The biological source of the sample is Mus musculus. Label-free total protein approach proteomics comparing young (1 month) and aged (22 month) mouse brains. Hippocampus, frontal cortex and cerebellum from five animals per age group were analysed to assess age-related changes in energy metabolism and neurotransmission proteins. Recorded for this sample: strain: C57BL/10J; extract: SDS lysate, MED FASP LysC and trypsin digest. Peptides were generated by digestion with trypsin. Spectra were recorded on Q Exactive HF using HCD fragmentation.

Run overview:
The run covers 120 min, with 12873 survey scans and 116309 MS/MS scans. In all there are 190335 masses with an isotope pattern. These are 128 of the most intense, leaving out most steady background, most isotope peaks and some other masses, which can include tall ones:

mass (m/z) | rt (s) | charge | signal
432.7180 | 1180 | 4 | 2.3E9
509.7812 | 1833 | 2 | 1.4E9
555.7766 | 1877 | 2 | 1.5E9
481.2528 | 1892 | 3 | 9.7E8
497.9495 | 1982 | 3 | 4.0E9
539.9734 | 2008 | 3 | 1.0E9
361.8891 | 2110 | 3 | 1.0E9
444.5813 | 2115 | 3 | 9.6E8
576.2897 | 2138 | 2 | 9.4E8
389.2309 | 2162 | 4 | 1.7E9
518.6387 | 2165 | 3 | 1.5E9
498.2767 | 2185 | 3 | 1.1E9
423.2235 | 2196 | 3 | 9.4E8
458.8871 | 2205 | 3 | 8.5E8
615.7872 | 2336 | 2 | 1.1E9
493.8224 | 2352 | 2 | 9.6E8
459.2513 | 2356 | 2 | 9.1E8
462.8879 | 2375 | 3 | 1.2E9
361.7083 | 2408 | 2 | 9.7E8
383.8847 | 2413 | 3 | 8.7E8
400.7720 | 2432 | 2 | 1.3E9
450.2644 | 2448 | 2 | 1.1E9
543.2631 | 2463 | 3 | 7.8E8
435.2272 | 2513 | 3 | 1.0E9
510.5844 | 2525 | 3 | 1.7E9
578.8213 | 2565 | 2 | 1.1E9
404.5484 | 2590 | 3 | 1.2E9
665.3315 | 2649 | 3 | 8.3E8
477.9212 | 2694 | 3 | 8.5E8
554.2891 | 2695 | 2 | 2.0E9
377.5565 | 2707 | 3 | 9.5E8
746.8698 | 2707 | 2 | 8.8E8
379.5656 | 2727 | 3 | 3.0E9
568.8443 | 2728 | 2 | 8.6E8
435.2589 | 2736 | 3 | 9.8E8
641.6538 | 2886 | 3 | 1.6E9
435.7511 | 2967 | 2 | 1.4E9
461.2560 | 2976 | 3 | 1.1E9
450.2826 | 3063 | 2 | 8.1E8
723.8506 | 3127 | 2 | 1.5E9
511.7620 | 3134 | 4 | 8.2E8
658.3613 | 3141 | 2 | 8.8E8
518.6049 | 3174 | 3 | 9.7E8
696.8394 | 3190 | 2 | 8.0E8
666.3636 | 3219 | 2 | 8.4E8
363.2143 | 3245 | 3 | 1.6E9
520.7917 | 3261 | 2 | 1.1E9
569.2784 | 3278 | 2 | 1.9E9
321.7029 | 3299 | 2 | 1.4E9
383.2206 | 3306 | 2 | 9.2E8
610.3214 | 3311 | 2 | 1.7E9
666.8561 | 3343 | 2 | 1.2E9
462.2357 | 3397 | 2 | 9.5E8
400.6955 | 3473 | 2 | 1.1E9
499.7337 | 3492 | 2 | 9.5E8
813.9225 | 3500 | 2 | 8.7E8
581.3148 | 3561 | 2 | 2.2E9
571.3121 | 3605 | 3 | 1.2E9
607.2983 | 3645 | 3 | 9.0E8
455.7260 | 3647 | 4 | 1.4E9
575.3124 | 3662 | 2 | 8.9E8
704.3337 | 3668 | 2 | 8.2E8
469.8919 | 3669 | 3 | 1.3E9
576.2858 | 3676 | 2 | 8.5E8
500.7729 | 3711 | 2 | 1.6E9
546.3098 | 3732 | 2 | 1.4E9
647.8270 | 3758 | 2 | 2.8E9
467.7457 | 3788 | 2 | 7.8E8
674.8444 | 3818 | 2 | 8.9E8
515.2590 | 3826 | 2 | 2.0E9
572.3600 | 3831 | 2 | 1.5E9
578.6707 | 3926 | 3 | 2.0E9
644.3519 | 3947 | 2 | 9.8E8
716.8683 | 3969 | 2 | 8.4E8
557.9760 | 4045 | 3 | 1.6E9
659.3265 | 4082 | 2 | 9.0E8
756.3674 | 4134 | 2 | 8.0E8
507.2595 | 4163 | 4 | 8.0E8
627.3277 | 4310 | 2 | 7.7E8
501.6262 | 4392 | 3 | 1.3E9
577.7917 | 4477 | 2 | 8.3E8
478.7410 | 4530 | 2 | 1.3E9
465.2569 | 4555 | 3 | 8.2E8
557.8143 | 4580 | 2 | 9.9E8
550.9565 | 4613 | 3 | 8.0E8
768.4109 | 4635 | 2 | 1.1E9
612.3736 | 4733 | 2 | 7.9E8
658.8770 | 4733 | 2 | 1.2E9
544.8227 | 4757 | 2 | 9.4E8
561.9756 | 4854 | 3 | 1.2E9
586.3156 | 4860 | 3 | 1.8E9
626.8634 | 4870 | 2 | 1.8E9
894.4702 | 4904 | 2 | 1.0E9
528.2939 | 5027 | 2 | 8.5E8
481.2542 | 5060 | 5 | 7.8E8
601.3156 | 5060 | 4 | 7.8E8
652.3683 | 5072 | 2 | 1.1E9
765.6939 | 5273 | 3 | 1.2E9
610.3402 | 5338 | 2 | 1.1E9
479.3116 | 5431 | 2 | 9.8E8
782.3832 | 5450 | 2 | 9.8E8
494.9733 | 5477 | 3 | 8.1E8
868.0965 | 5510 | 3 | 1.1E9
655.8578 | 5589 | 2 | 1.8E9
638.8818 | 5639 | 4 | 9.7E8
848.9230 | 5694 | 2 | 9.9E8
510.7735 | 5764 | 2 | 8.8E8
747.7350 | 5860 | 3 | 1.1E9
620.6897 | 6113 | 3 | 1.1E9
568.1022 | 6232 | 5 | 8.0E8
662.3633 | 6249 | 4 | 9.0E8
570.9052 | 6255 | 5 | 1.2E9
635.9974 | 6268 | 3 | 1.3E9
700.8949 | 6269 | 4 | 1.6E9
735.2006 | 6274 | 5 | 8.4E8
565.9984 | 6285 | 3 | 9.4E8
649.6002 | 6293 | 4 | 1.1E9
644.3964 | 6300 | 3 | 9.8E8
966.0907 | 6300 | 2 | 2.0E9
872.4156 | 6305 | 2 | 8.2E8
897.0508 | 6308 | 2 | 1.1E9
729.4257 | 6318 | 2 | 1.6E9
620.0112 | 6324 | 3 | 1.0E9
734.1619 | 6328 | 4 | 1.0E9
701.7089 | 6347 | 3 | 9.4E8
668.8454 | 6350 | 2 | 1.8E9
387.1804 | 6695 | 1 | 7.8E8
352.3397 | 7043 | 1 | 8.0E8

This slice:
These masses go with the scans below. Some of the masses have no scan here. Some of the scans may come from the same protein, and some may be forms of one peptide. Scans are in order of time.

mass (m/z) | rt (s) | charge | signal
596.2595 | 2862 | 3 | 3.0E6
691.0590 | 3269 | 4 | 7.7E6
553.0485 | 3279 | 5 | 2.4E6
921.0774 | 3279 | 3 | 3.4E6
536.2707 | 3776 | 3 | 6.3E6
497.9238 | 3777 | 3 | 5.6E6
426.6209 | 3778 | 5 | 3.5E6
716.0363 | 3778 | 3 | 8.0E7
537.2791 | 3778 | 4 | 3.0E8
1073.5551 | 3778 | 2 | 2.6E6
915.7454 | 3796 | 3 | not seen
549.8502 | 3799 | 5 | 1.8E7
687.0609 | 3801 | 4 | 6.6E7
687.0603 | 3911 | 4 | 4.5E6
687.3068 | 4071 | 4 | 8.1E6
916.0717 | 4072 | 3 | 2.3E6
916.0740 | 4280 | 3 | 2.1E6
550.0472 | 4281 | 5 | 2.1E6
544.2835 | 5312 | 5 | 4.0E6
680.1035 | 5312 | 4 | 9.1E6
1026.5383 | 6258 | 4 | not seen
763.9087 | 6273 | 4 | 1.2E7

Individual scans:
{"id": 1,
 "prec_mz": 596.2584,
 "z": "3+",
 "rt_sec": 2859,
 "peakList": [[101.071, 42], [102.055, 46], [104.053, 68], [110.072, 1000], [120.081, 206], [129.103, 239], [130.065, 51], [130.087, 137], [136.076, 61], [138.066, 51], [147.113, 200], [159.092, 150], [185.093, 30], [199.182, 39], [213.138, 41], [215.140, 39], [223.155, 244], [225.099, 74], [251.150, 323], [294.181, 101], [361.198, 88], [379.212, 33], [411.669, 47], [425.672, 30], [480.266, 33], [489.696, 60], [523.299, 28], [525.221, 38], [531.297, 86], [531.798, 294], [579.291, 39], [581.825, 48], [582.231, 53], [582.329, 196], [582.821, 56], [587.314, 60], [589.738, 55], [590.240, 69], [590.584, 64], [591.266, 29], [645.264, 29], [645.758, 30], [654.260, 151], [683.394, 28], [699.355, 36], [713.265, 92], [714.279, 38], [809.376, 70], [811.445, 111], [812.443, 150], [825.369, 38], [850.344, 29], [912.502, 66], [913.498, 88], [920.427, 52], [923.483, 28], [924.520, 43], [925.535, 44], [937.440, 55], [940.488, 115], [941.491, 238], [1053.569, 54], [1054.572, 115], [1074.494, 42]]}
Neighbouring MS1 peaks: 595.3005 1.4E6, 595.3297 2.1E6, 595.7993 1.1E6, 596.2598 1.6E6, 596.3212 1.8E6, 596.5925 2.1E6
Peak assignments: imm(Q) 101.071 | imm(E) 102.055 | imm(M) 104.053 | imm(H) 110.072 | imm(F) 120.081 | y1-18 129.103 | y1-17 130.087 | y1 147.113 | imm(W) 159.092 | b2 225.099 | y2 294.181 | b7^2+ 425.672 | y3 480.266 | b8^2+ 489.696 | b9^2+ 525.221 | b5 582.231 | b10^2+ 589.738 | b10^2+ isotope 590.240 | p-17^3+ 590.584 | b11-18^2+ 645.264 | b11^2+ 654.260 | b6 713.265 | y6 809.376 | y13^2+ 825.369 | y7-17 920.427 | y7 937.440 | y8 1074.494
Peptide call: HSDQNMHQAEEWFK
Reliability: confident, 99%
Other possibilities: none close
Source protein: Neurofilament medium polypeptide (Nefm, P08553)

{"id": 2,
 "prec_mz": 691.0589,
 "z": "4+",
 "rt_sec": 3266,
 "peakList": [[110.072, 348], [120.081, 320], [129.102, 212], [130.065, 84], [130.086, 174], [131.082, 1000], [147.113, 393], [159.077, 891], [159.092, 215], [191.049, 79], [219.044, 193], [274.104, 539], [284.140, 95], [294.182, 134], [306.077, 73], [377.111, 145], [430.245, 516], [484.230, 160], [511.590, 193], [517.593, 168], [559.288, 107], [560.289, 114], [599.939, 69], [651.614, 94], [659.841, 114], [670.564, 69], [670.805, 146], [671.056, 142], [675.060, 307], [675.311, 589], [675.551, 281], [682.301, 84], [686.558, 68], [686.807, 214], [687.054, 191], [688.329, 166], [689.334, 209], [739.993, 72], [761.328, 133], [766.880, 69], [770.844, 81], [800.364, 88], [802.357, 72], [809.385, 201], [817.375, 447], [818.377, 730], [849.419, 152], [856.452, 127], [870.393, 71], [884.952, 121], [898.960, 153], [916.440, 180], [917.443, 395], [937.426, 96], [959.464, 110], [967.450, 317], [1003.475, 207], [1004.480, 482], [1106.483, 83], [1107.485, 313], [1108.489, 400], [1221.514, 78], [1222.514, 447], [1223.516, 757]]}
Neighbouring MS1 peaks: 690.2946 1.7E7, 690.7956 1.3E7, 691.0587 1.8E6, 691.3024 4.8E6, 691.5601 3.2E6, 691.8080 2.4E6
Compared with scan 1, this peptide measures about 974.45 Da heavier. Recurring here: scan 1's y1, y2 and y6.
Peak assignments: imm(H) 110.072 | imm(F) 120.081 | y1-18 129.102 | y1-17 130.086 | y1 147.113 | imm(W) 159.092 | y2 294.182 | b16^3+ 651.614 | p-64^4+ 675.060 | p-64^4+ isotope 675.311 | p-18^4+ 686.558 | p-17^4+ 686.807 | p-17^4+ isotope 687.054 | b19^3+ 761.328 | b13^2+ 770.844 | y6 809.385 | b7 856.452 | b8 959.464
Peptide call: EIRSQLECHSDQNM[+15.9949]HQAEEWFK
Reliability: probable, 90%
Other possibilities: none close
Source protein: Neurofilament medium polypeptide (Nefm, P08553)
Another precursor seems to contribute: SADCSVEEEPWK (2+, m/z 690.29): b2 159.077 | b3 274.104 | b4 377.111 | y3 430.245 | y4 559.288 | y5 688.329 | y6 817.375 | y7 916.440 | y8 1003.475 | y9 1106.483 | y10 1221.514

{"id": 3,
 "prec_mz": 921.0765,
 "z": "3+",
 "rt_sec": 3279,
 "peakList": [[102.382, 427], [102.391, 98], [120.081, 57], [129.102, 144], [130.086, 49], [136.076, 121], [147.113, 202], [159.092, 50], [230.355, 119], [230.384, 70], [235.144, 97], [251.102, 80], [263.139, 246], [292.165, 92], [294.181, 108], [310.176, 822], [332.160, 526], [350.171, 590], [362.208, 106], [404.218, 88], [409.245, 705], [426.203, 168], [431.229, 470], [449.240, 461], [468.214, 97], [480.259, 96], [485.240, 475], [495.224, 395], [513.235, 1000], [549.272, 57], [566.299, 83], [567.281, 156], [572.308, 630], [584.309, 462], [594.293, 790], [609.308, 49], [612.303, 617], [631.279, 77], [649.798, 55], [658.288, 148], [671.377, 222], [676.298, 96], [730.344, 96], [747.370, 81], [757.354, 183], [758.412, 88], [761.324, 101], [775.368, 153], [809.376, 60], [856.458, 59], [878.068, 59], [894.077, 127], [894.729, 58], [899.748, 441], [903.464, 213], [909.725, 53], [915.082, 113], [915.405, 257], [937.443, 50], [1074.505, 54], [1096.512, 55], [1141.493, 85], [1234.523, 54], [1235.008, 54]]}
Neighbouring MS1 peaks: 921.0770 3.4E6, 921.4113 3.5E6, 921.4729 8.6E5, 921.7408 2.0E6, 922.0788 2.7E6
Same neutral mass as scan 2, at another charge and at about the same time. Shared peaks include that scan's b7, y1, y2 and y6.
Peak assignments: imm(F) 120.081 | y1-18 129.102 | y1-17 130.086 | y1 147.113 | imm(W) 159.092 | y2 294.181 | y3 480.259 | y4 609.308 | b11^2+ 649.798 | y6 809.376 | b7 856.458 | y21^3+ 878.068 | p-64^3+ 899.748 | p-18^3+ 915.082 | p-17^3+ 915.405 | y7 937.443 | y8 1074.505 | b9 1096.512 | b19^2+ 1141.493 | b20^2+ 1234.523
Peptide call: EIRSQLECHSDQNM[+15.9949]HQAEEWFK
Reliability: probable, 90%
Other possibilities: none close
Source protein: Neurofilament medium polypeptide (Nefm, P08553)

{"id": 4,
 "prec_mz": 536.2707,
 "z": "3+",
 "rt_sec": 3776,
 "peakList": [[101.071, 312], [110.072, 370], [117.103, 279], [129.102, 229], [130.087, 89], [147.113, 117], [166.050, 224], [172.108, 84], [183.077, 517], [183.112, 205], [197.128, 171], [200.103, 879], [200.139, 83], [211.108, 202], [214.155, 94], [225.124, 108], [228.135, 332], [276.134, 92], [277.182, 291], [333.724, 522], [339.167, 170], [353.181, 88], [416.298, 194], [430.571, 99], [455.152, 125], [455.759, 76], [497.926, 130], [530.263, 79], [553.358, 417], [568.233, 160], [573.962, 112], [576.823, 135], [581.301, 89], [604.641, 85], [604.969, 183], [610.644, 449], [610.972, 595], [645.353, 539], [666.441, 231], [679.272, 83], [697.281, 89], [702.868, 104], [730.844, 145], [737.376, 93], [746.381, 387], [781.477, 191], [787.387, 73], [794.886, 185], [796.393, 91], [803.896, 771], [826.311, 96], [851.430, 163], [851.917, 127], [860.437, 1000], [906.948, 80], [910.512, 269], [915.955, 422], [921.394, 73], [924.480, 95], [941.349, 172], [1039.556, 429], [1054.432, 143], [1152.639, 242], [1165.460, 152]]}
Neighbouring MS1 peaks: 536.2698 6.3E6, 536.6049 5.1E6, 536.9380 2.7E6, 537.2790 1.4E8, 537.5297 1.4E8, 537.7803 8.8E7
Peak assignments: imm(H) 110.072 | y1-18 129.102 | y1-17 130.087 | y1 147.113 | y3-17^2+ 200.139 | y4^2+ 277.182 | y5^2+ 333.724 | y3 416.298 | y10^3+ 430.571 | b4 455.152 | y7^2+ 455.759 | y12^3+ 497.926 | p-18^3+ 530.263 | y4 553.358 | b5 568.233 | y9^2+ 576.823 | y10^2+ 645.353 | y5 666.441 | b6-18 679.272 | b6 697.281 | y11^2+ 702.868 | b12^2+ 730.844 | y12-18^2+ 737.376 | y12^2+ 746.381 | p^2+ 803.896 | y7 910.512 | b8 941.349 | y8 1039.556 | b9 1054.432 | y9 1152.639
Peptide call: DSDHLEEDIHRLK
Reliability: probable, 90%
Other possibilities: none close
Source protein: Neurofilament medium polypeptide (Nefm, P08553)

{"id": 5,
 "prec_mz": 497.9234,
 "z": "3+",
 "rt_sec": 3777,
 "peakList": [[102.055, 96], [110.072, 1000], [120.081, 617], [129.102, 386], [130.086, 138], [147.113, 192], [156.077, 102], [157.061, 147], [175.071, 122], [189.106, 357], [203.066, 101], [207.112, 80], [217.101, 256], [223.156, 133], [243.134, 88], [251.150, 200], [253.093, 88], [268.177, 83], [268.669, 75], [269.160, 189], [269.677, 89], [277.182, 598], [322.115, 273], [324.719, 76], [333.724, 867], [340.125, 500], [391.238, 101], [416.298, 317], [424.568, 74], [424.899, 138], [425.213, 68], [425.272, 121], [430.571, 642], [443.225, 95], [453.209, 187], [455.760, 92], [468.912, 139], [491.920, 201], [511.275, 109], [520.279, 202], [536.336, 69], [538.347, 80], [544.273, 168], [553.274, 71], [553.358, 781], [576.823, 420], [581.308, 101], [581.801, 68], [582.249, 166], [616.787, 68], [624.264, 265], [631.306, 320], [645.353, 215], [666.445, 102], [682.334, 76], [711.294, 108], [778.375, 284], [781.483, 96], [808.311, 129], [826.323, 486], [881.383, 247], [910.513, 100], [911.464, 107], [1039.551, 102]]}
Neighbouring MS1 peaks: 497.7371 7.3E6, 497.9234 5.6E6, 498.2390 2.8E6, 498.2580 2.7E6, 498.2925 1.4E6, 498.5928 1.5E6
Compared with scan 4, this peptide measures about 115.04 Da lighter. The peaks in common include that scan's y5, y5^2+, y7, y7^2+, y8, y9^2+, y10^2+ and y10^3+. Moved by the same mass: that scan's b6 to 582.249 (b5 here), b8 to 826.323 (b7 here).
Peak assignments: imm(E) 102.055 | imm(H) 110.072 | y1-18 129.102 | y1-17 130.086 | y1 147.113 | a2 175.071 | b2 203.066 | int HL-28 223.156 | int LE 243.134 | int HL 251.150 | int DH 253.093 | y4-17^2+ 268.669 | y4^2+ 277.182 | b3-18 322.115 | y5^2+ 333.724 | b3 340.125 | y6^2+ 391.238 | y3 416.298 | a4 425.213 | y10^3+ 430.571 | b4 453.209 | y7^2+ 455.760 | y11^3+ 468.912 | p-18^3+ 491.920 | y8-18^2+ 511.275 | y8^2+ 520.279 | y4-17 536.336 | y4 553.358 | y9^2+ 576.823 | b5 582.249 | b10^2+ 616.787 | y10^2+ 645.353 | y5 666.445 | b6 711.294 | b7-18 808.311 | b7 826.323 | y7 910.513 | y8 1039.551
Peptide call: SDHLEEDIHRLK
Reliability: confident, 99%
Other possibilities: none close
Source protein: Neurofilament medium polypeptide (Nefm, P08553)

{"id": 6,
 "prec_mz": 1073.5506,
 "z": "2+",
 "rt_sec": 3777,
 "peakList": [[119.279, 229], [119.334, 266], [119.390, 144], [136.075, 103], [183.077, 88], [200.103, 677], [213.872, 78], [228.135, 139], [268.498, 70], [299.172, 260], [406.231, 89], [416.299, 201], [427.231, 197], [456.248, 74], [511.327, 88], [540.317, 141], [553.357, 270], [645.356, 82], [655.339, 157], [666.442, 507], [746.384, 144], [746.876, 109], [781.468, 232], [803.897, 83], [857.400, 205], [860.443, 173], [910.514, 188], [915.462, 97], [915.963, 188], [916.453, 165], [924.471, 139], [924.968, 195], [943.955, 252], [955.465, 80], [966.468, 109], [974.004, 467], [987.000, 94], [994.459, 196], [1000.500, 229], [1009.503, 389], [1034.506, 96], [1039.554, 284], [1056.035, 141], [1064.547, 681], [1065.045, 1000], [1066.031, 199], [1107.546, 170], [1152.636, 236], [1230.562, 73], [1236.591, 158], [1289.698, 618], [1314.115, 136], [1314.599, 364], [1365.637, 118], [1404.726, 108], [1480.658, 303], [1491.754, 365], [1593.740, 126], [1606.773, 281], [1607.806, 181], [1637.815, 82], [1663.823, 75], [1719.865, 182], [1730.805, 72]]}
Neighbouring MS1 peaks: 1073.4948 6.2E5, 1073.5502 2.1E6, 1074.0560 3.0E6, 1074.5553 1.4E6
Relative to scan 4, the neutral mass is about 539.30 Da heavier. Recurring here: scan 4's y3, y4, y5, y7, y8, y9, y10^2+ and y12^2+. Shifted by that mass: that scan's b4 to 994.459 (b9 here), b5 to 1107.546 (b10 here), b6 to 1236.591 (b11 here), b8 to 1480.658 (b13 here), b9 to 1593.740 (b14 here).
Peak assignments: b2-17 183.077 | b2 200.103 | int QV 228.135 | b3 299.172 | y3 416.299 | b4 427.231 | int VQLD 456.248 | b5 540.317 | y4 553.357 | y10^2+ 645.356 | b6 655.339 | y5 666.442 | y12^2+ 746.384 | y6 781.468 | y13^2+ 803.897 | b8 857.400 | y14^2+ 860.443 | y7 910.514 | y15-18^2+ 915.462 | y15-17^2+ 915.963 | y15^2+ 924.471 | y15^2+ isotope 924.968 | b16^2+ 943.955 | a9 966.468 | y16^2+ 974.004 | b9 994.459 | b17^2+ 1000.500 | y8 1039.554 | p-18^2+ 1064.547 | p-17^2+ 1065.045 | b10 1107.546 | y9 1152.636 | b11 1236.591 | y10 1289.698 | b12 1365.637 | y11 1404.726 | b13 1480.658 | y12 1491.754 | b14 1593.740 | y13 1606.773 | y14 1719.865 | b15 1730.805
Peptide call: AQVQLDSDHLEEDIHRLK
Reliability: confident, 99%
Other possibilities: none close
Source protein: Neurofilament medium polypeptide (Nefm, P08553)

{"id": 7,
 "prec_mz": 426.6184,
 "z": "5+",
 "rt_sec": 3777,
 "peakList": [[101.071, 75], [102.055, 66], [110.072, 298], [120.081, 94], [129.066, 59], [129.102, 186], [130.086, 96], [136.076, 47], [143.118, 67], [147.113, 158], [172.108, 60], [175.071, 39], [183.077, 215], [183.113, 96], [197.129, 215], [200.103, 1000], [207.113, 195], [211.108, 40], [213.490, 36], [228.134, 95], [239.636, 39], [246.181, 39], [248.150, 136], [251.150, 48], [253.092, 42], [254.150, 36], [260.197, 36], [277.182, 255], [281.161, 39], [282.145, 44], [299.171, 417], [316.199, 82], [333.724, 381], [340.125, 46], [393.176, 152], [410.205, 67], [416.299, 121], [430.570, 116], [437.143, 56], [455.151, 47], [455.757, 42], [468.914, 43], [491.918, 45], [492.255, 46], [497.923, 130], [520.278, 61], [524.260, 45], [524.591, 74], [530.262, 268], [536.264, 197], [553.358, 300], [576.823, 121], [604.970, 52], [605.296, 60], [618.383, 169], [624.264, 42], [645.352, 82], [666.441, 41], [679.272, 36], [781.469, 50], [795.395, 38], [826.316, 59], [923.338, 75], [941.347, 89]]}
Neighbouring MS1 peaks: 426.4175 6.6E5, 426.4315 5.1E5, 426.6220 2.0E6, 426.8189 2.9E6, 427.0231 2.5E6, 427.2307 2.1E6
Relative to scan 6, this peptide measures about 17.03 Da lighter. Recurring here: scan 6's b2, b3, y3, y4, y5, y6 and y10^2+. Shifted by that mass: that scan's b4 to 410.205.
Peak assignments: imm(Q) 101.071 | imm(E) 102.055 | imm(H) 110.072 | y1-18 129.102 | y1-17 130.086 | y1 147.113 | a2 172.108 | b2-17 183.077 | int VQ[-17.0265]-28 183.113 | b2 200.103 | int VQ[-17.0265] 211.108 | int QV 228.134 | int HL 251.150 | int DH 253.092 | y2 260.197 | y4^2+ 277.182 | b3-18 281.161 | b3-17 282.145 | b3 299.171 | y5^2+ 333.724 | int SDH 340.125 | b4-17 393.176 | b4 410.205 | y3 416.299 | y10^3+ 430.570 | int DSDH 455.151 | y7^2+ 455.757 | y11^3+ 468.914 | y12^3+ 497.923 | y8^2+ 520.278 | y13^3+ 536.264 | y4 553.358 | y9^2+ 576.823 | y10^2+ 645.352 | y5 666.441 | y6 781.469
Peptide call: AQVQ[-17.0265]LDSDHLEEDIHRLK
Reliability: likely, 75%
Other possibilities: none close
Source protein: Neurofilament medium polypeptide (Nefm, P08553), if the peptide is right

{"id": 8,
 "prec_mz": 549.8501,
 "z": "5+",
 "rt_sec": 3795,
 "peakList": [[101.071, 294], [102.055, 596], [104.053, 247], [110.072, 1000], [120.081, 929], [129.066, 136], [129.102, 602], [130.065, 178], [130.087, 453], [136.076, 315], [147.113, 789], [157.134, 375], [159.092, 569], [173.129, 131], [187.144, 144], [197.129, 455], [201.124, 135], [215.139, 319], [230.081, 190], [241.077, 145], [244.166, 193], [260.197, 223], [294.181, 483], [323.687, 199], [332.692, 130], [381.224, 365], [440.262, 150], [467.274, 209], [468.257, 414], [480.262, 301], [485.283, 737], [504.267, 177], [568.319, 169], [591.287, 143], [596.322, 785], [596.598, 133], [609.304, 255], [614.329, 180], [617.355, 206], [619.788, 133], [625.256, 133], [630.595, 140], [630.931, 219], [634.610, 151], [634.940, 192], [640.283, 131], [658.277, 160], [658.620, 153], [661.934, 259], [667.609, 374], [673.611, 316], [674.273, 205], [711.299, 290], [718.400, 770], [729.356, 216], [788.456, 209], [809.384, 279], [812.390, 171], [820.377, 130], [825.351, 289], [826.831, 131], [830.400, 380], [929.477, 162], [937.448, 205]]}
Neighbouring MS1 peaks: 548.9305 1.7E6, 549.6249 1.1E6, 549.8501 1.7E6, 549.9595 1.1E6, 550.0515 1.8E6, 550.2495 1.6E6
Relative to scan 2, this peptide measures about 15.99 Da lighter. Recurring here: scan 2's y1, y2 and y6.
Peak assignments: imm(Q) 101.071 | a1 102.055 | imm(M) 104.053 | imm(H) 110.072 | imm(F) 120.081 | y1-18 129.102 | y1-17 130.087 | y1 147.113 | imm(W) 159.092 | a2 215.139 | int CH 241.077 | y2 294.181 | b3-18 381.224 | b4-18 468.257 | y3 480.262 | int IRSQ 485.283 | y4-18 591.287 | b5-18 596.322 | y4 609.304 | b5 614.329 | y15^3+ 630.595 | y15^3+ isotope 630.931 | y16^3+ 673.611 | y17^3+ 711.299 | y6 809.384 | y13^2+ 825.351 | y7 937.448
Peptide call: EIRSQLECHSDQNMHQAEEWFK
Reliability: probable, 90%
Other possibilities: none close
Source protein: Neurofilament medium polypeptide (Nefm, P08553)

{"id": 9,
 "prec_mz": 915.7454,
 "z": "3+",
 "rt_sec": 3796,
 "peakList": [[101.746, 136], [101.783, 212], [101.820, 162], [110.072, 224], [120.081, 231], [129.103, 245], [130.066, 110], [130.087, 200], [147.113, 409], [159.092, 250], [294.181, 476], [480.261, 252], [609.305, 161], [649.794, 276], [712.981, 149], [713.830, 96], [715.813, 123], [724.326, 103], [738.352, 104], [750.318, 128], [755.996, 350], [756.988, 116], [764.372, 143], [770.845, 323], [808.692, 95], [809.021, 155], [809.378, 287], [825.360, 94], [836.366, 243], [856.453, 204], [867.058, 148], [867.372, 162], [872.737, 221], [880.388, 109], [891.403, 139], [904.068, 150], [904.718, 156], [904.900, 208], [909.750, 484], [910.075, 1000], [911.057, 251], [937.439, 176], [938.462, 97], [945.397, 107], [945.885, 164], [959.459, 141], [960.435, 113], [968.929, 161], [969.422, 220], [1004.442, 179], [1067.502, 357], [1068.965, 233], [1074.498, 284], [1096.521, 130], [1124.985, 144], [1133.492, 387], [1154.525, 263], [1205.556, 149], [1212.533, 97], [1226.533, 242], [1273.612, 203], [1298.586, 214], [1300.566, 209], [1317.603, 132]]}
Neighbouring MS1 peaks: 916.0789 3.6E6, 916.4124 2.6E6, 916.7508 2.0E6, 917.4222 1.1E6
The same neutral mass as scan 8, in a different charge state and at about the same time. The peaks in common include scan 8's y1, y2, y3, y4, y6, y7 and y13^2+.
Peak assignments: imm(H) 110.072 | imm(F) 120.081 | y1-18 129.103 | y1-17 130.087 | y1 147.113 | imm(W) 159.092 | y2 294.181 | y3 480.261 | y4 609.305 | b11^2+ 649.794 | b12^2+ 713.830 | y11-17^2+ 715.813 | y11^2+ 724.326 | y5 738.352 | b13^2+ 770.845 | y6 809.378 | y13^2+ 825.360 | b14^2+ 836.366 | b7 856.453 | b15^2+ 904.900 | p-18^3+ 909.750 | p-17^3+ 910.075 | y7 937.439 | y15^2+ 945.397 | b8 959.459 | b16^2+ 968.929 | b16^2+ isotope 969.422 | b17^2+ 1004.442 | b18^2+ 1068.965 | y8 1074.498 | b9 1096.521 | b19-17^2+ 1124.985 | b19^2+ 1133.492 | y9 1205.556 | b20^2+ 1226.533 | b11 1298.586
Peptide call: EIRSQLECHSDQNMHQAEEWFK
Reliability: confident, 99%
Other possibilities: none close
Source protein: Neurofilament medium polypeptide (Nefm, P08553)

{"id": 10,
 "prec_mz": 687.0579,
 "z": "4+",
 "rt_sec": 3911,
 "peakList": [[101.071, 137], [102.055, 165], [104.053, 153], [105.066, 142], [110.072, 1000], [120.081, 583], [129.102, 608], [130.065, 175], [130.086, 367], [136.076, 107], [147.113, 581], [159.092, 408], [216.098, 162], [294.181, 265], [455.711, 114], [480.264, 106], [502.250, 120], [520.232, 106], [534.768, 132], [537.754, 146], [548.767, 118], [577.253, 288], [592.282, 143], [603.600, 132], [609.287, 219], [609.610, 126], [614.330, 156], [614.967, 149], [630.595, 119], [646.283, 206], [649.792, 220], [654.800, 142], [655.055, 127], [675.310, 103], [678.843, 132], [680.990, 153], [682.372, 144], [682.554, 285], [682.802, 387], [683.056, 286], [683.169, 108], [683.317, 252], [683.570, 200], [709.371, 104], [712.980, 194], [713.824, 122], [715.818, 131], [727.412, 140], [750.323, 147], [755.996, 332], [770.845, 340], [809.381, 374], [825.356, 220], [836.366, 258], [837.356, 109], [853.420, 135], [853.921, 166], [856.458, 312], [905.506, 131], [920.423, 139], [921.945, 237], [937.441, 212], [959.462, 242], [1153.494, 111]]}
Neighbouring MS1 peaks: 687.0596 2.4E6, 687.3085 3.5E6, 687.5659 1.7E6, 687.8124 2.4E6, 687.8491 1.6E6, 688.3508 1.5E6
Same neutral mass as scan 8, in a different charge state, but 2 min later. The peaks in common include that scan's b5, y1, y2, y3, y6, y7, y13^2+ and y15^3+.
Peak assignments: imm(Q) 101.071 | a1 102.055 | imm(M) 104.053 | imm(H) 110.072 | imm(F) 120.081 | y1-18 129.102 | y1-17 130.086 | y1 147.113 | imm(W) 159.092 | int SQ 216.098 | y2 294.181 | y3 480.264 | y8^2+ 537.754 | b9^2+ 548.767 | b10^2+ 592.282 | b15^3+ 603.600 | b5 614.330 | y15^3+ 630.595 | b16^3+ 646.283 | b11^2+ 649.792 | y21^4+ 654.800 | y21^4+ isotope 655.055 | p-18^4+ 682.554 | p-17^4+ 682.802 | p-17^4+ isotope 683.056 | b18^3+ 712.980 | b12^2+ 713.824 | y11-17^2+ 715.818 | b6 727.412 | b19^3+ 755.996 | b13^2+ 770.845 | y6 809.381 | y13^2+ 825.356 | b14^2+ 836.366 | b7 856.458 | y7-17 920.423 | y7 937.441 | b8 959.462
Peptide call: EIRSQLECHSDQNMHQAEEWFK
Reliability: confident, 99%
Other possibilities: none close
Source protein: Neurofilament medium polypeptide (Nefm, P08553)

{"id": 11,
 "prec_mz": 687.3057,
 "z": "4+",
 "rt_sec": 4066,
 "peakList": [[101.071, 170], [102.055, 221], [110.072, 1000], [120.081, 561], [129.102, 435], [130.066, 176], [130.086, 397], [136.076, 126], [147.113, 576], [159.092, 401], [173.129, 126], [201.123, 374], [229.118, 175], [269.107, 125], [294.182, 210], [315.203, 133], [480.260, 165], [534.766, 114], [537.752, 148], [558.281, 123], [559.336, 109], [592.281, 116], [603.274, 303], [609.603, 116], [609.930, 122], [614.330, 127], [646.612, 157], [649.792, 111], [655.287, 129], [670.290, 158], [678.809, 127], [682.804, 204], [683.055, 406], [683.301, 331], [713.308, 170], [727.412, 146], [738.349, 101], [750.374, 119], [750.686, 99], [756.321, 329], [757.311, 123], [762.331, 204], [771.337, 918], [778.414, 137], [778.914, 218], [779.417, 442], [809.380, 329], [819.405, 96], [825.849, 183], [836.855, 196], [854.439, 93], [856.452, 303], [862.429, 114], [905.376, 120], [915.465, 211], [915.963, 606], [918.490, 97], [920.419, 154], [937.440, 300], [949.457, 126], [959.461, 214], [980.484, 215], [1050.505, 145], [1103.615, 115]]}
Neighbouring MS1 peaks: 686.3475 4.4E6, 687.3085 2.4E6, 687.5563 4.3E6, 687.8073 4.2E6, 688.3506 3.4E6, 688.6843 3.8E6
Against scan 9, the neutral mass is about 0.98 Da heavier. The peaks in common include that scan's b8, b11^2+, y1, y2, y3, y5, y6 and y7. Shifted by that mass, divided by the ion's charge: that scan's b13^2+ to 771.337, b14^2+ to 836.855, b15^2+ to 905.376, y13^2+ to 825.849.
Peak assignments: imm(Q) 101.071 | a1 102.055 | imm(H) 110.072 | imm(F) 120.081 | y1-18 129.102 | y1-17 130.086 | y1 147.113 | imm(W) 159.092 | int MH 269.107 | y2 294.182 | y3 480.260 | y8^2+ 537.752 | b10^2+ 592.281 | y9^2+ 603.274 | b5 614.330 | b16^3+ 646.612 | b11^2+ 649.792 | b17^3+ 670.290 | p-18^4+ 682.804 | p-17^4+ 683.055 | p-17^4+ isotope 683.301 | b18^3+ 713.308 | b6 727.412 | y5 738.349 | b19^3+ 756.321 | b13-18^2+ 762.331 | b13^2+ 771.337 | y6 809.380 | y13^2+ 825.849 | b14^2+ 836.855 | b7 856.452 | b15^2+ 905.376 | y7-17 920.419 | y7 937.440 | b8 959.461
Peptide call: EIRSQLECHSDQN[+0.9840]MHQAEEWFK
Reliability: probable, 95%
Other possibilities: none close
Source protein: Neurofilament medium polypeptide (Nefm, P08553)

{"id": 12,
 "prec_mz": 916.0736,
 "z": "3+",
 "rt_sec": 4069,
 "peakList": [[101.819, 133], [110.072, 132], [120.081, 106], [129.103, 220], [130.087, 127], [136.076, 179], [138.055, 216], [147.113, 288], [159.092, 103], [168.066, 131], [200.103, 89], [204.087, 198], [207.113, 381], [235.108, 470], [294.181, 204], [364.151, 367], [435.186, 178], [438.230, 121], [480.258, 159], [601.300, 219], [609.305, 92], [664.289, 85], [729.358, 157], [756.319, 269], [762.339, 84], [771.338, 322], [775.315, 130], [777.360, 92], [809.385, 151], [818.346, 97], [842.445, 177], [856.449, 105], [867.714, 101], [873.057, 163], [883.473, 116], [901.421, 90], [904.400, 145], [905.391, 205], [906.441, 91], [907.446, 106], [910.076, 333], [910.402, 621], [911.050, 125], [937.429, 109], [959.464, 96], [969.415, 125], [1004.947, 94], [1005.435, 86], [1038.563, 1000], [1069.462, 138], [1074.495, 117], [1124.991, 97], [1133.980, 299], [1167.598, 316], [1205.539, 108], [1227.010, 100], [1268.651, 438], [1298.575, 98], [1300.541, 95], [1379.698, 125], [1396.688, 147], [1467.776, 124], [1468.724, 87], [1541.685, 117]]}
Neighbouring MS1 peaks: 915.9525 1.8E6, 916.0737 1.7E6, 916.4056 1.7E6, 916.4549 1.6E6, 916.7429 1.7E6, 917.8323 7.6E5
Same neutral mass as scan 11, in a different charge state and at about the same time. Recurring here: that scan's b8, b13^2+, b15^2+, y1, y2, y3, y6 and y7.
Peak assignments: imm(H) 110.072 | imm(F) 120.081 | y1-18 129.103 | y1-17 130.087 | y1 147.113 | imm(W) 159.092 | y2 294.181 | y3 480.258 | y4 609.305 | b13-18^2+ 762.339 | b13^2+ 771.338 | y6 809.385 | b7 856.449 | y21^3+ 873.057 | b15^2+ 905.391 | p-18^3+ 910.076 | p-17^3+ 910.402 | y7 937.429 | b8 959.464 | b16^2+ 969.415 | b17^2+ 1004.947 | b18^2+ 1069.462 | y8 1074.495 | b19-18^2+ 1124.991 | b19^2+ 1133.980 | y9 1205.539 | b20^2+ 1227.010 | b11 1298.575 | b21^2+ 1300.541 | b13 1541.685
Peptide call: EIRSQLECHSDQN[+0.9840]MHQAEEWFK
Reliability: probable, 95%
Other possibilities: EIRSQLECHSDQ[+0.9840]NMHQAEEWFK, unlikely, 5%
The peaks do not settle the modification site.
Source protein: Neurofilament medium polypeptide (Nefm, P08553)

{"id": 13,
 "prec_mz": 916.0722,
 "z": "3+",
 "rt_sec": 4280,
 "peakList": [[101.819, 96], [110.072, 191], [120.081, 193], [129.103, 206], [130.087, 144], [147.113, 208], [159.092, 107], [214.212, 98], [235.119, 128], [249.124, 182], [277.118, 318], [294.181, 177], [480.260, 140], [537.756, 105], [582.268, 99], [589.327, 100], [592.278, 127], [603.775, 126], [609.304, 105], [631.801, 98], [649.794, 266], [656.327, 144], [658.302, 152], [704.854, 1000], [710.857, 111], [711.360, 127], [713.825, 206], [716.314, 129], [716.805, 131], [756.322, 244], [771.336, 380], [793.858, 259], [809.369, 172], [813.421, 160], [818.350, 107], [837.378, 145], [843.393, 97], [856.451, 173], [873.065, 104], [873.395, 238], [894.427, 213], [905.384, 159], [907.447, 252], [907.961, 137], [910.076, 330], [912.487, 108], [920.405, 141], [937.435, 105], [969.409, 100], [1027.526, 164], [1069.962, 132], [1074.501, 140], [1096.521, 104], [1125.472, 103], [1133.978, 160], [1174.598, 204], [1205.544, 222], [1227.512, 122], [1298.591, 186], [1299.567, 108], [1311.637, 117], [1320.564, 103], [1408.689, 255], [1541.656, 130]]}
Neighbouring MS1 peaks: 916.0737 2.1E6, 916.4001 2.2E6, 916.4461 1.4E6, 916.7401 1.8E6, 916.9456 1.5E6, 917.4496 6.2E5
Same neutral mass as scan 11, in a different charge state, but 4 min later. The peaks in common include scan 11's b11^2+, b13^2+, b15^2+, y1, y2, y3, y7 and y8^2+.
Peak assignments: imm(H) 110.072 | imm(F) 120.081 | y1-18 129.103 | y1-17 130.087 | y1 147.113 | imm(W) 159.092 | y2 294.181 | y3 480.260 | y8^2+ 537.756 | b10^2+ 592.278 | y4 609.304 | b11^2+ 649.794 | b12^2+ 713.825 | b13^2+ 771.336 | b7 856.451 | b15^2+ 905.384 | p-18^3+ 910.076 | y7-17 920.405 | y7 937.435 | b16^2+ 969.409 | y8 1074.501 | b9 1096.521 | b19-17^2+ 1125.472 | b19^2+ 1133.978 | y9 1205.544 | b11 1298.591 | y10 1320.564 | b13 1541.656
Peptide call: EIRSQLECHSDQN[+0.9840]MHQAEEWFK
Reliability: confident, 99%
Other possibilities: none close
Source protein: Neurofilament medium polypeptide (Nefm, P08553)

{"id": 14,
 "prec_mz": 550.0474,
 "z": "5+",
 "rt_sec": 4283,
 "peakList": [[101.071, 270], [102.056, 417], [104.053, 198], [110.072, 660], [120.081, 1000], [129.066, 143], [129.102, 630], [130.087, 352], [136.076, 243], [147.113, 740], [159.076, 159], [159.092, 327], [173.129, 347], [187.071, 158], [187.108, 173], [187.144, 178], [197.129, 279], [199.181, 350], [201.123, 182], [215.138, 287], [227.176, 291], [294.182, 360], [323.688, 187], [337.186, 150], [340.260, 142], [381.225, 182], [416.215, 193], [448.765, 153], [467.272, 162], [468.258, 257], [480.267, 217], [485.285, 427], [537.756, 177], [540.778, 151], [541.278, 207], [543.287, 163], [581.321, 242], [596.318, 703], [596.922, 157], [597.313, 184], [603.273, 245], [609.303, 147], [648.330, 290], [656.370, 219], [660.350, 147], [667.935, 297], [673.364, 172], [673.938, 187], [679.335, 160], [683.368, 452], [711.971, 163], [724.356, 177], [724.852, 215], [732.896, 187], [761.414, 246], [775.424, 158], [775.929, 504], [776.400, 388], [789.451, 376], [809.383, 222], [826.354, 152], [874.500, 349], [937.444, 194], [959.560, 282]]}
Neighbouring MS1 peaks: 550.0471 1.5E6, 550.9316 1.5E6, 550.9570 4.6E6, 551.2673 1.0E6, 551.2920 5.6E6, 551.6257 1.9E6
The same neutral mass as scan 12, in a different charge state, but 4 min later. The peaks in common include that scan's y1, y2, y4, y6 and y7.
Peak assignments: imm(Q) 101.071 | a1 102.056 | imm(M) 104.053 | imm(H) 110.072 | imm(F) 120.081 | y1-18 129.102 | y1-17 130.087 | y1 147.113 | imm(W) 159.092 | a2 215.138 | y2 294.182 | b3-18 381.225 | b4-18 468.258 | int IRSQ 485.285 | y8^2+ 537.756 | b5-18 596.318 | y9^2+ 603.273 | y4 609.303 | y16^3+ 673.938 | y6 809.383 | y7 937.444
Peptide call: EIRSQLECHSDQN[+0.9840]MHQAEEWFK
Reliability: likely, 80%
Other possibilities: EIRSQLECHSDQ[+0.9840]NMHQAEEWFK, unlikely, 5%
The peaks do not settle the modification site.
Source protein: Neurofilament medium polypeptide (Nefm, P08553)

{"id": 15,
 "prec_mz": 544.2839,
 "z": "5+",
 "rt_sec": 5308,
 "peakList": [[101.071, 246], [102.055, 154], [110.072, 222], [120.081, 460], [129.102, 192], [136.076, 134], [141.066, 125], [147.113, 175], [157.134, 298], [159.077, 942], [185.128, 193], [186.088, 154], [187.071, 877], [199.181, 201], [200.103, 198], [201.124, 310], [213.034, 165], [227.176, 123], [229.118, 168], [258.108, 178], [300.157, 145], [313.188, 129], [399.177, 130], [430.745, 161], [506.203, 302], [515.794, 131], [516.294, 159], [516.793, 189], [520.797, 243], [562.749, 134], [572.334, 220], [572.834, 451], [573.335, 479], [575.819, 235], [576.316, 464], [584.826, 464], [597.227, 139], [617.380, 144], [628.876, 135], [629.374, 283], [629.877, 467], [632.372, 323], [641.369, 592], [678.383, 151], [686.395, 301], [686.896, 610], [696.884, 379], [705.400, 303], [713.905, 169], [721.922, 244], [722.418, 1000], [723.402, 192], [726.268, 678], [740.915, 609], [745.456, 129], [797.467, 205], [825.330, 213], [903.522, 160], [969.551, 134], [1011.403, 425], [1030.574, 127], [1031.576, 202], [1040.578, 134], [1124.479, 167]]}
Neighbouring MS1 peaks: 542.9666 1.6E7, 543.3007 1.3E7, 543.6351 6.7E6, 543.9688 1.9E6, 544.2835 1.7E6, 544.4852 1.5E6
Peak assignments: imm(Q) 101.071 | imm(E) 102.055 | imm(H) 110.072 | y1-18 129.102 | y1 147.113 | int EVA 300.157 | int LAQ 313.188 | b9^2+ 506.203 | y9^2+ 520.797 | b10^2+ 562.749 | y10-18^2+ 575.819 | y10-17^2+ 576.316 | y10^2+ 584.826 | b5 597.227 | y5 632.372 | y11^2+ 641.369 | y12-17^2+ 696.884 | y12^2+ 705.400 | b6 726.268 | y13^2+ 740.915 | y6 745.456 | y14^2+ 797.467 | b7 825.330 | y8 969.551 | b9 1011.403 | y9 1040.578 | b10 1124.479
Peptide call: SNHEEEVADLLAQIQASHITVERK
Reliability: confident, 99%
Other possibilities: none close
Source protein: Neurofilament medium polypeptide (Nefm, P08553)

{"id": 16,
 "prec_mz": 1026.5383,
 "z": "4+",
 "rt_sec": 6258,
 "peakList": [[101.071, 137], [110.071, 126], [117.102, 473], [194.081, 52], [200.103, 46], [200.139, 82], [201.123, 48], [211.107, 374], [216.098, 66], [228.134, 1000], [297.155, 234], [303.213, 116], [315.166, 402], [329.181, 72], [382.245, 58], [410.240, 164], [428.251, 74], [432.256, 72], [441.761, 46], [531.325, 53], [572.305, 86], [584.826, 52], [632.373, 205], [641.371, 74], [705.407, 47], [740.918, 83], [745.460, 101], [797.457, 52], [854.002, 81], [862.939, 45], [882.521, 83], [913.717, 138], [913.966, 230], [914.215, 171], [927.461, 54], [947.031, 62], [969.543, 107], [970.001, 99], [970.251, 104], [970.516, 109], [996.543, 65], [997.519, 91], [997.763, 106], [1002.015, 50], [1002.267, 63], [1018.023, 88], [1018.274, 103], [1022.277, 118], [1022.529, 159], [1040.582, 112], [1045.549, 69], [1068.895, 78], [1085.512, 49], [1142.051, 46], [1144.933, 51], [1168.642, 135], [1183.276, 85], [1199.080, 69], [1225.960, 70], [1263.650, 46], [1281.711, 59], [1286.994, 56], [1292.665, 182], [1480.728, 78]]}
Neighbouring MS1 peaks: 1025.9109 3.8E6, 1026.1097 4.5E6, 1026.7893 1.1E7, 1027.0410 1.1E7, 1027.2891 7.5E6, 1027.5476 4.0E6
Relative to scan 15, this peptide measures about 1385.74 Da heavier. Recurring here: scan 15's y5, y6, y8, y9, y10^2+, y11^2+, y13^2+ and y14^2+. Moved by the same mass, divided by the ion's charge: that scan's b9^2+ to 1199.080 (b21^2+ here).
Peak assignments: imm(Q) 101.071 | imm(H) 110.071 | int AQ 200.103 | a2 200.139 | int SL 201.123 | b2-17 211.107 | int QS 216.098 | b2 228.134 | b3-18 297.155 | y2 303.213 | b3 315.166 | int QSL 329.181 | b4-18 410.240 | b4 428.251 | y3 432.256 | y7^2+ 441.761 | y4 531.325 | y10^2+ 584.826 | y5 632.373 | y11^2+ 641.371 | y13^2+ 740.918 | y6 745.460 | y14^2+ 797.457 | y15^2+ 854.002 | b15^2+ 862.939 | y7 882.521 | b16^2+ 927.461 | y17^2+ 947.031 | y8 969.543 | p-17^4+ 1022.277 | p-17^4+ isotope 1022.529 | y9 1040.582 | y28^3+ 1068.895 | y30^3+ 1144.933 | y10 1168.642 | y31^3+ 1183.276 | b21^2+ 1199.080 | y32^3+ 1225.960 | y33^3+ 1263.650 | y34^3+ 1292.665
Peptide call: VQSLQDEVAFLRSNHEEEVADLLAQIQASHITVERK
Reliability: confident, 99%
Other possibilities: none close
Source protein: Neurofilament medium polypeptide (Nefm, P08553)

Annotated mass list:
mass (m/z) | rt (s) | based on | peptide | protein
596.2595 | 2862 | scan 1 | HSDQNMHQAEEWFK | Nefm
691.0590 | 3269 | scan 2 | EIRSQLECHSDQNM[+15.9949]HQAEEWFK | Nefm
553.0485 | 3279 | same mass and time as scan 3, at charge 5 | EIRSQLECHSDQNM[+15.9949]HQAEEWFK | Nefm
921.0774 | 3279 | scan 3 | EIRSQLECHSDQNM[+15.9949]HQAEEWFK | Nefm
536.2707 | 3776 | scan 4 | DSDHLEEDIHRLK | Nefm
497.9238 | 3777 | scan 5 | SDHLEEDIHRLK | Nefm
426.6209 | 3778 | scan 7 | AQVQ[-17.0265]LDSDHLEEDIHRLK (uncertain) | Nefm, if the peptide is right
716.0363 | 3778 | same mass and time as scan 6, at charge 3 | AQVQLDSDHLEEDIHRLK | Nefm
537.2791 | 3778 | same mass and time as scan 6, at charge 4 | AQVQLDSDHLEEDIHRLK | Nefm
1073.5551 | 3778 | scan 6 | AQVQLDSDHLEEDIHRLK | Nefm
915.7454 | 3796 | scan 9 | EIRSQLECHSDQNMHQAEEWFK | Nefm
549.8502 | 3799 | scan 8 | EIRSQLECHSDQNMHQAEEWFK | Nefm
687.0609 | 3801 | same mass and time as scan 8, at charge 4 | EIRSQLECHSDQNMHQAEEWFK | Nefm
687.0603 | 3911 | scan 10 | EIRSQLECHSDQNMHQAEEWFK | Nefm
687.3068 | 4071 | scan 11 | EIRSQLECHSDQN[+0.9840]MHQAEEWFK | Nefm
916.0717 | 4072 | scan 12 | EIRSQLECHSDQN[+0.9840]MHQAEEWFK (site uncertain) | Nefm
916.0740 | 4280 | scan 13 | EIRSQLECHSDQN[+0.9840]MHQAEEWFK | Nefm
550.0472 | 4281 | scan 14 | EIRSQLECHSDQN[+0.9840]MHQAEEWFK (site uncertain) | Nefm
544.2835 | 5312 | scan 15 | SNHEEEVADLLAQIQASHITVERK | Nefm
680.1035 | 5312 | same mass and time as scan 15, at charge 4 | SNHEEEVADLLAQIQASHITVERK | Nefm
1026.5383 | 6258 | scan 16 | VQSLQDEVAFLRSNHEEEVADLLAQIQASHITVERK | Nefm
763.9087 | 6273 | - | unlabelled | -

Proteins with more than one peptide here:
- Scans 1, 2, 3, 4, 5, 6, 8, 9, 10, 11, 12, 13, 14, 15 and 16: 7 peptides of Neurofilament medium polypeptide (Nefm, P08553). These scans cover residues 167-184, 222-257 and 270-291 of its 848 residues. Scan 7 may belong here too.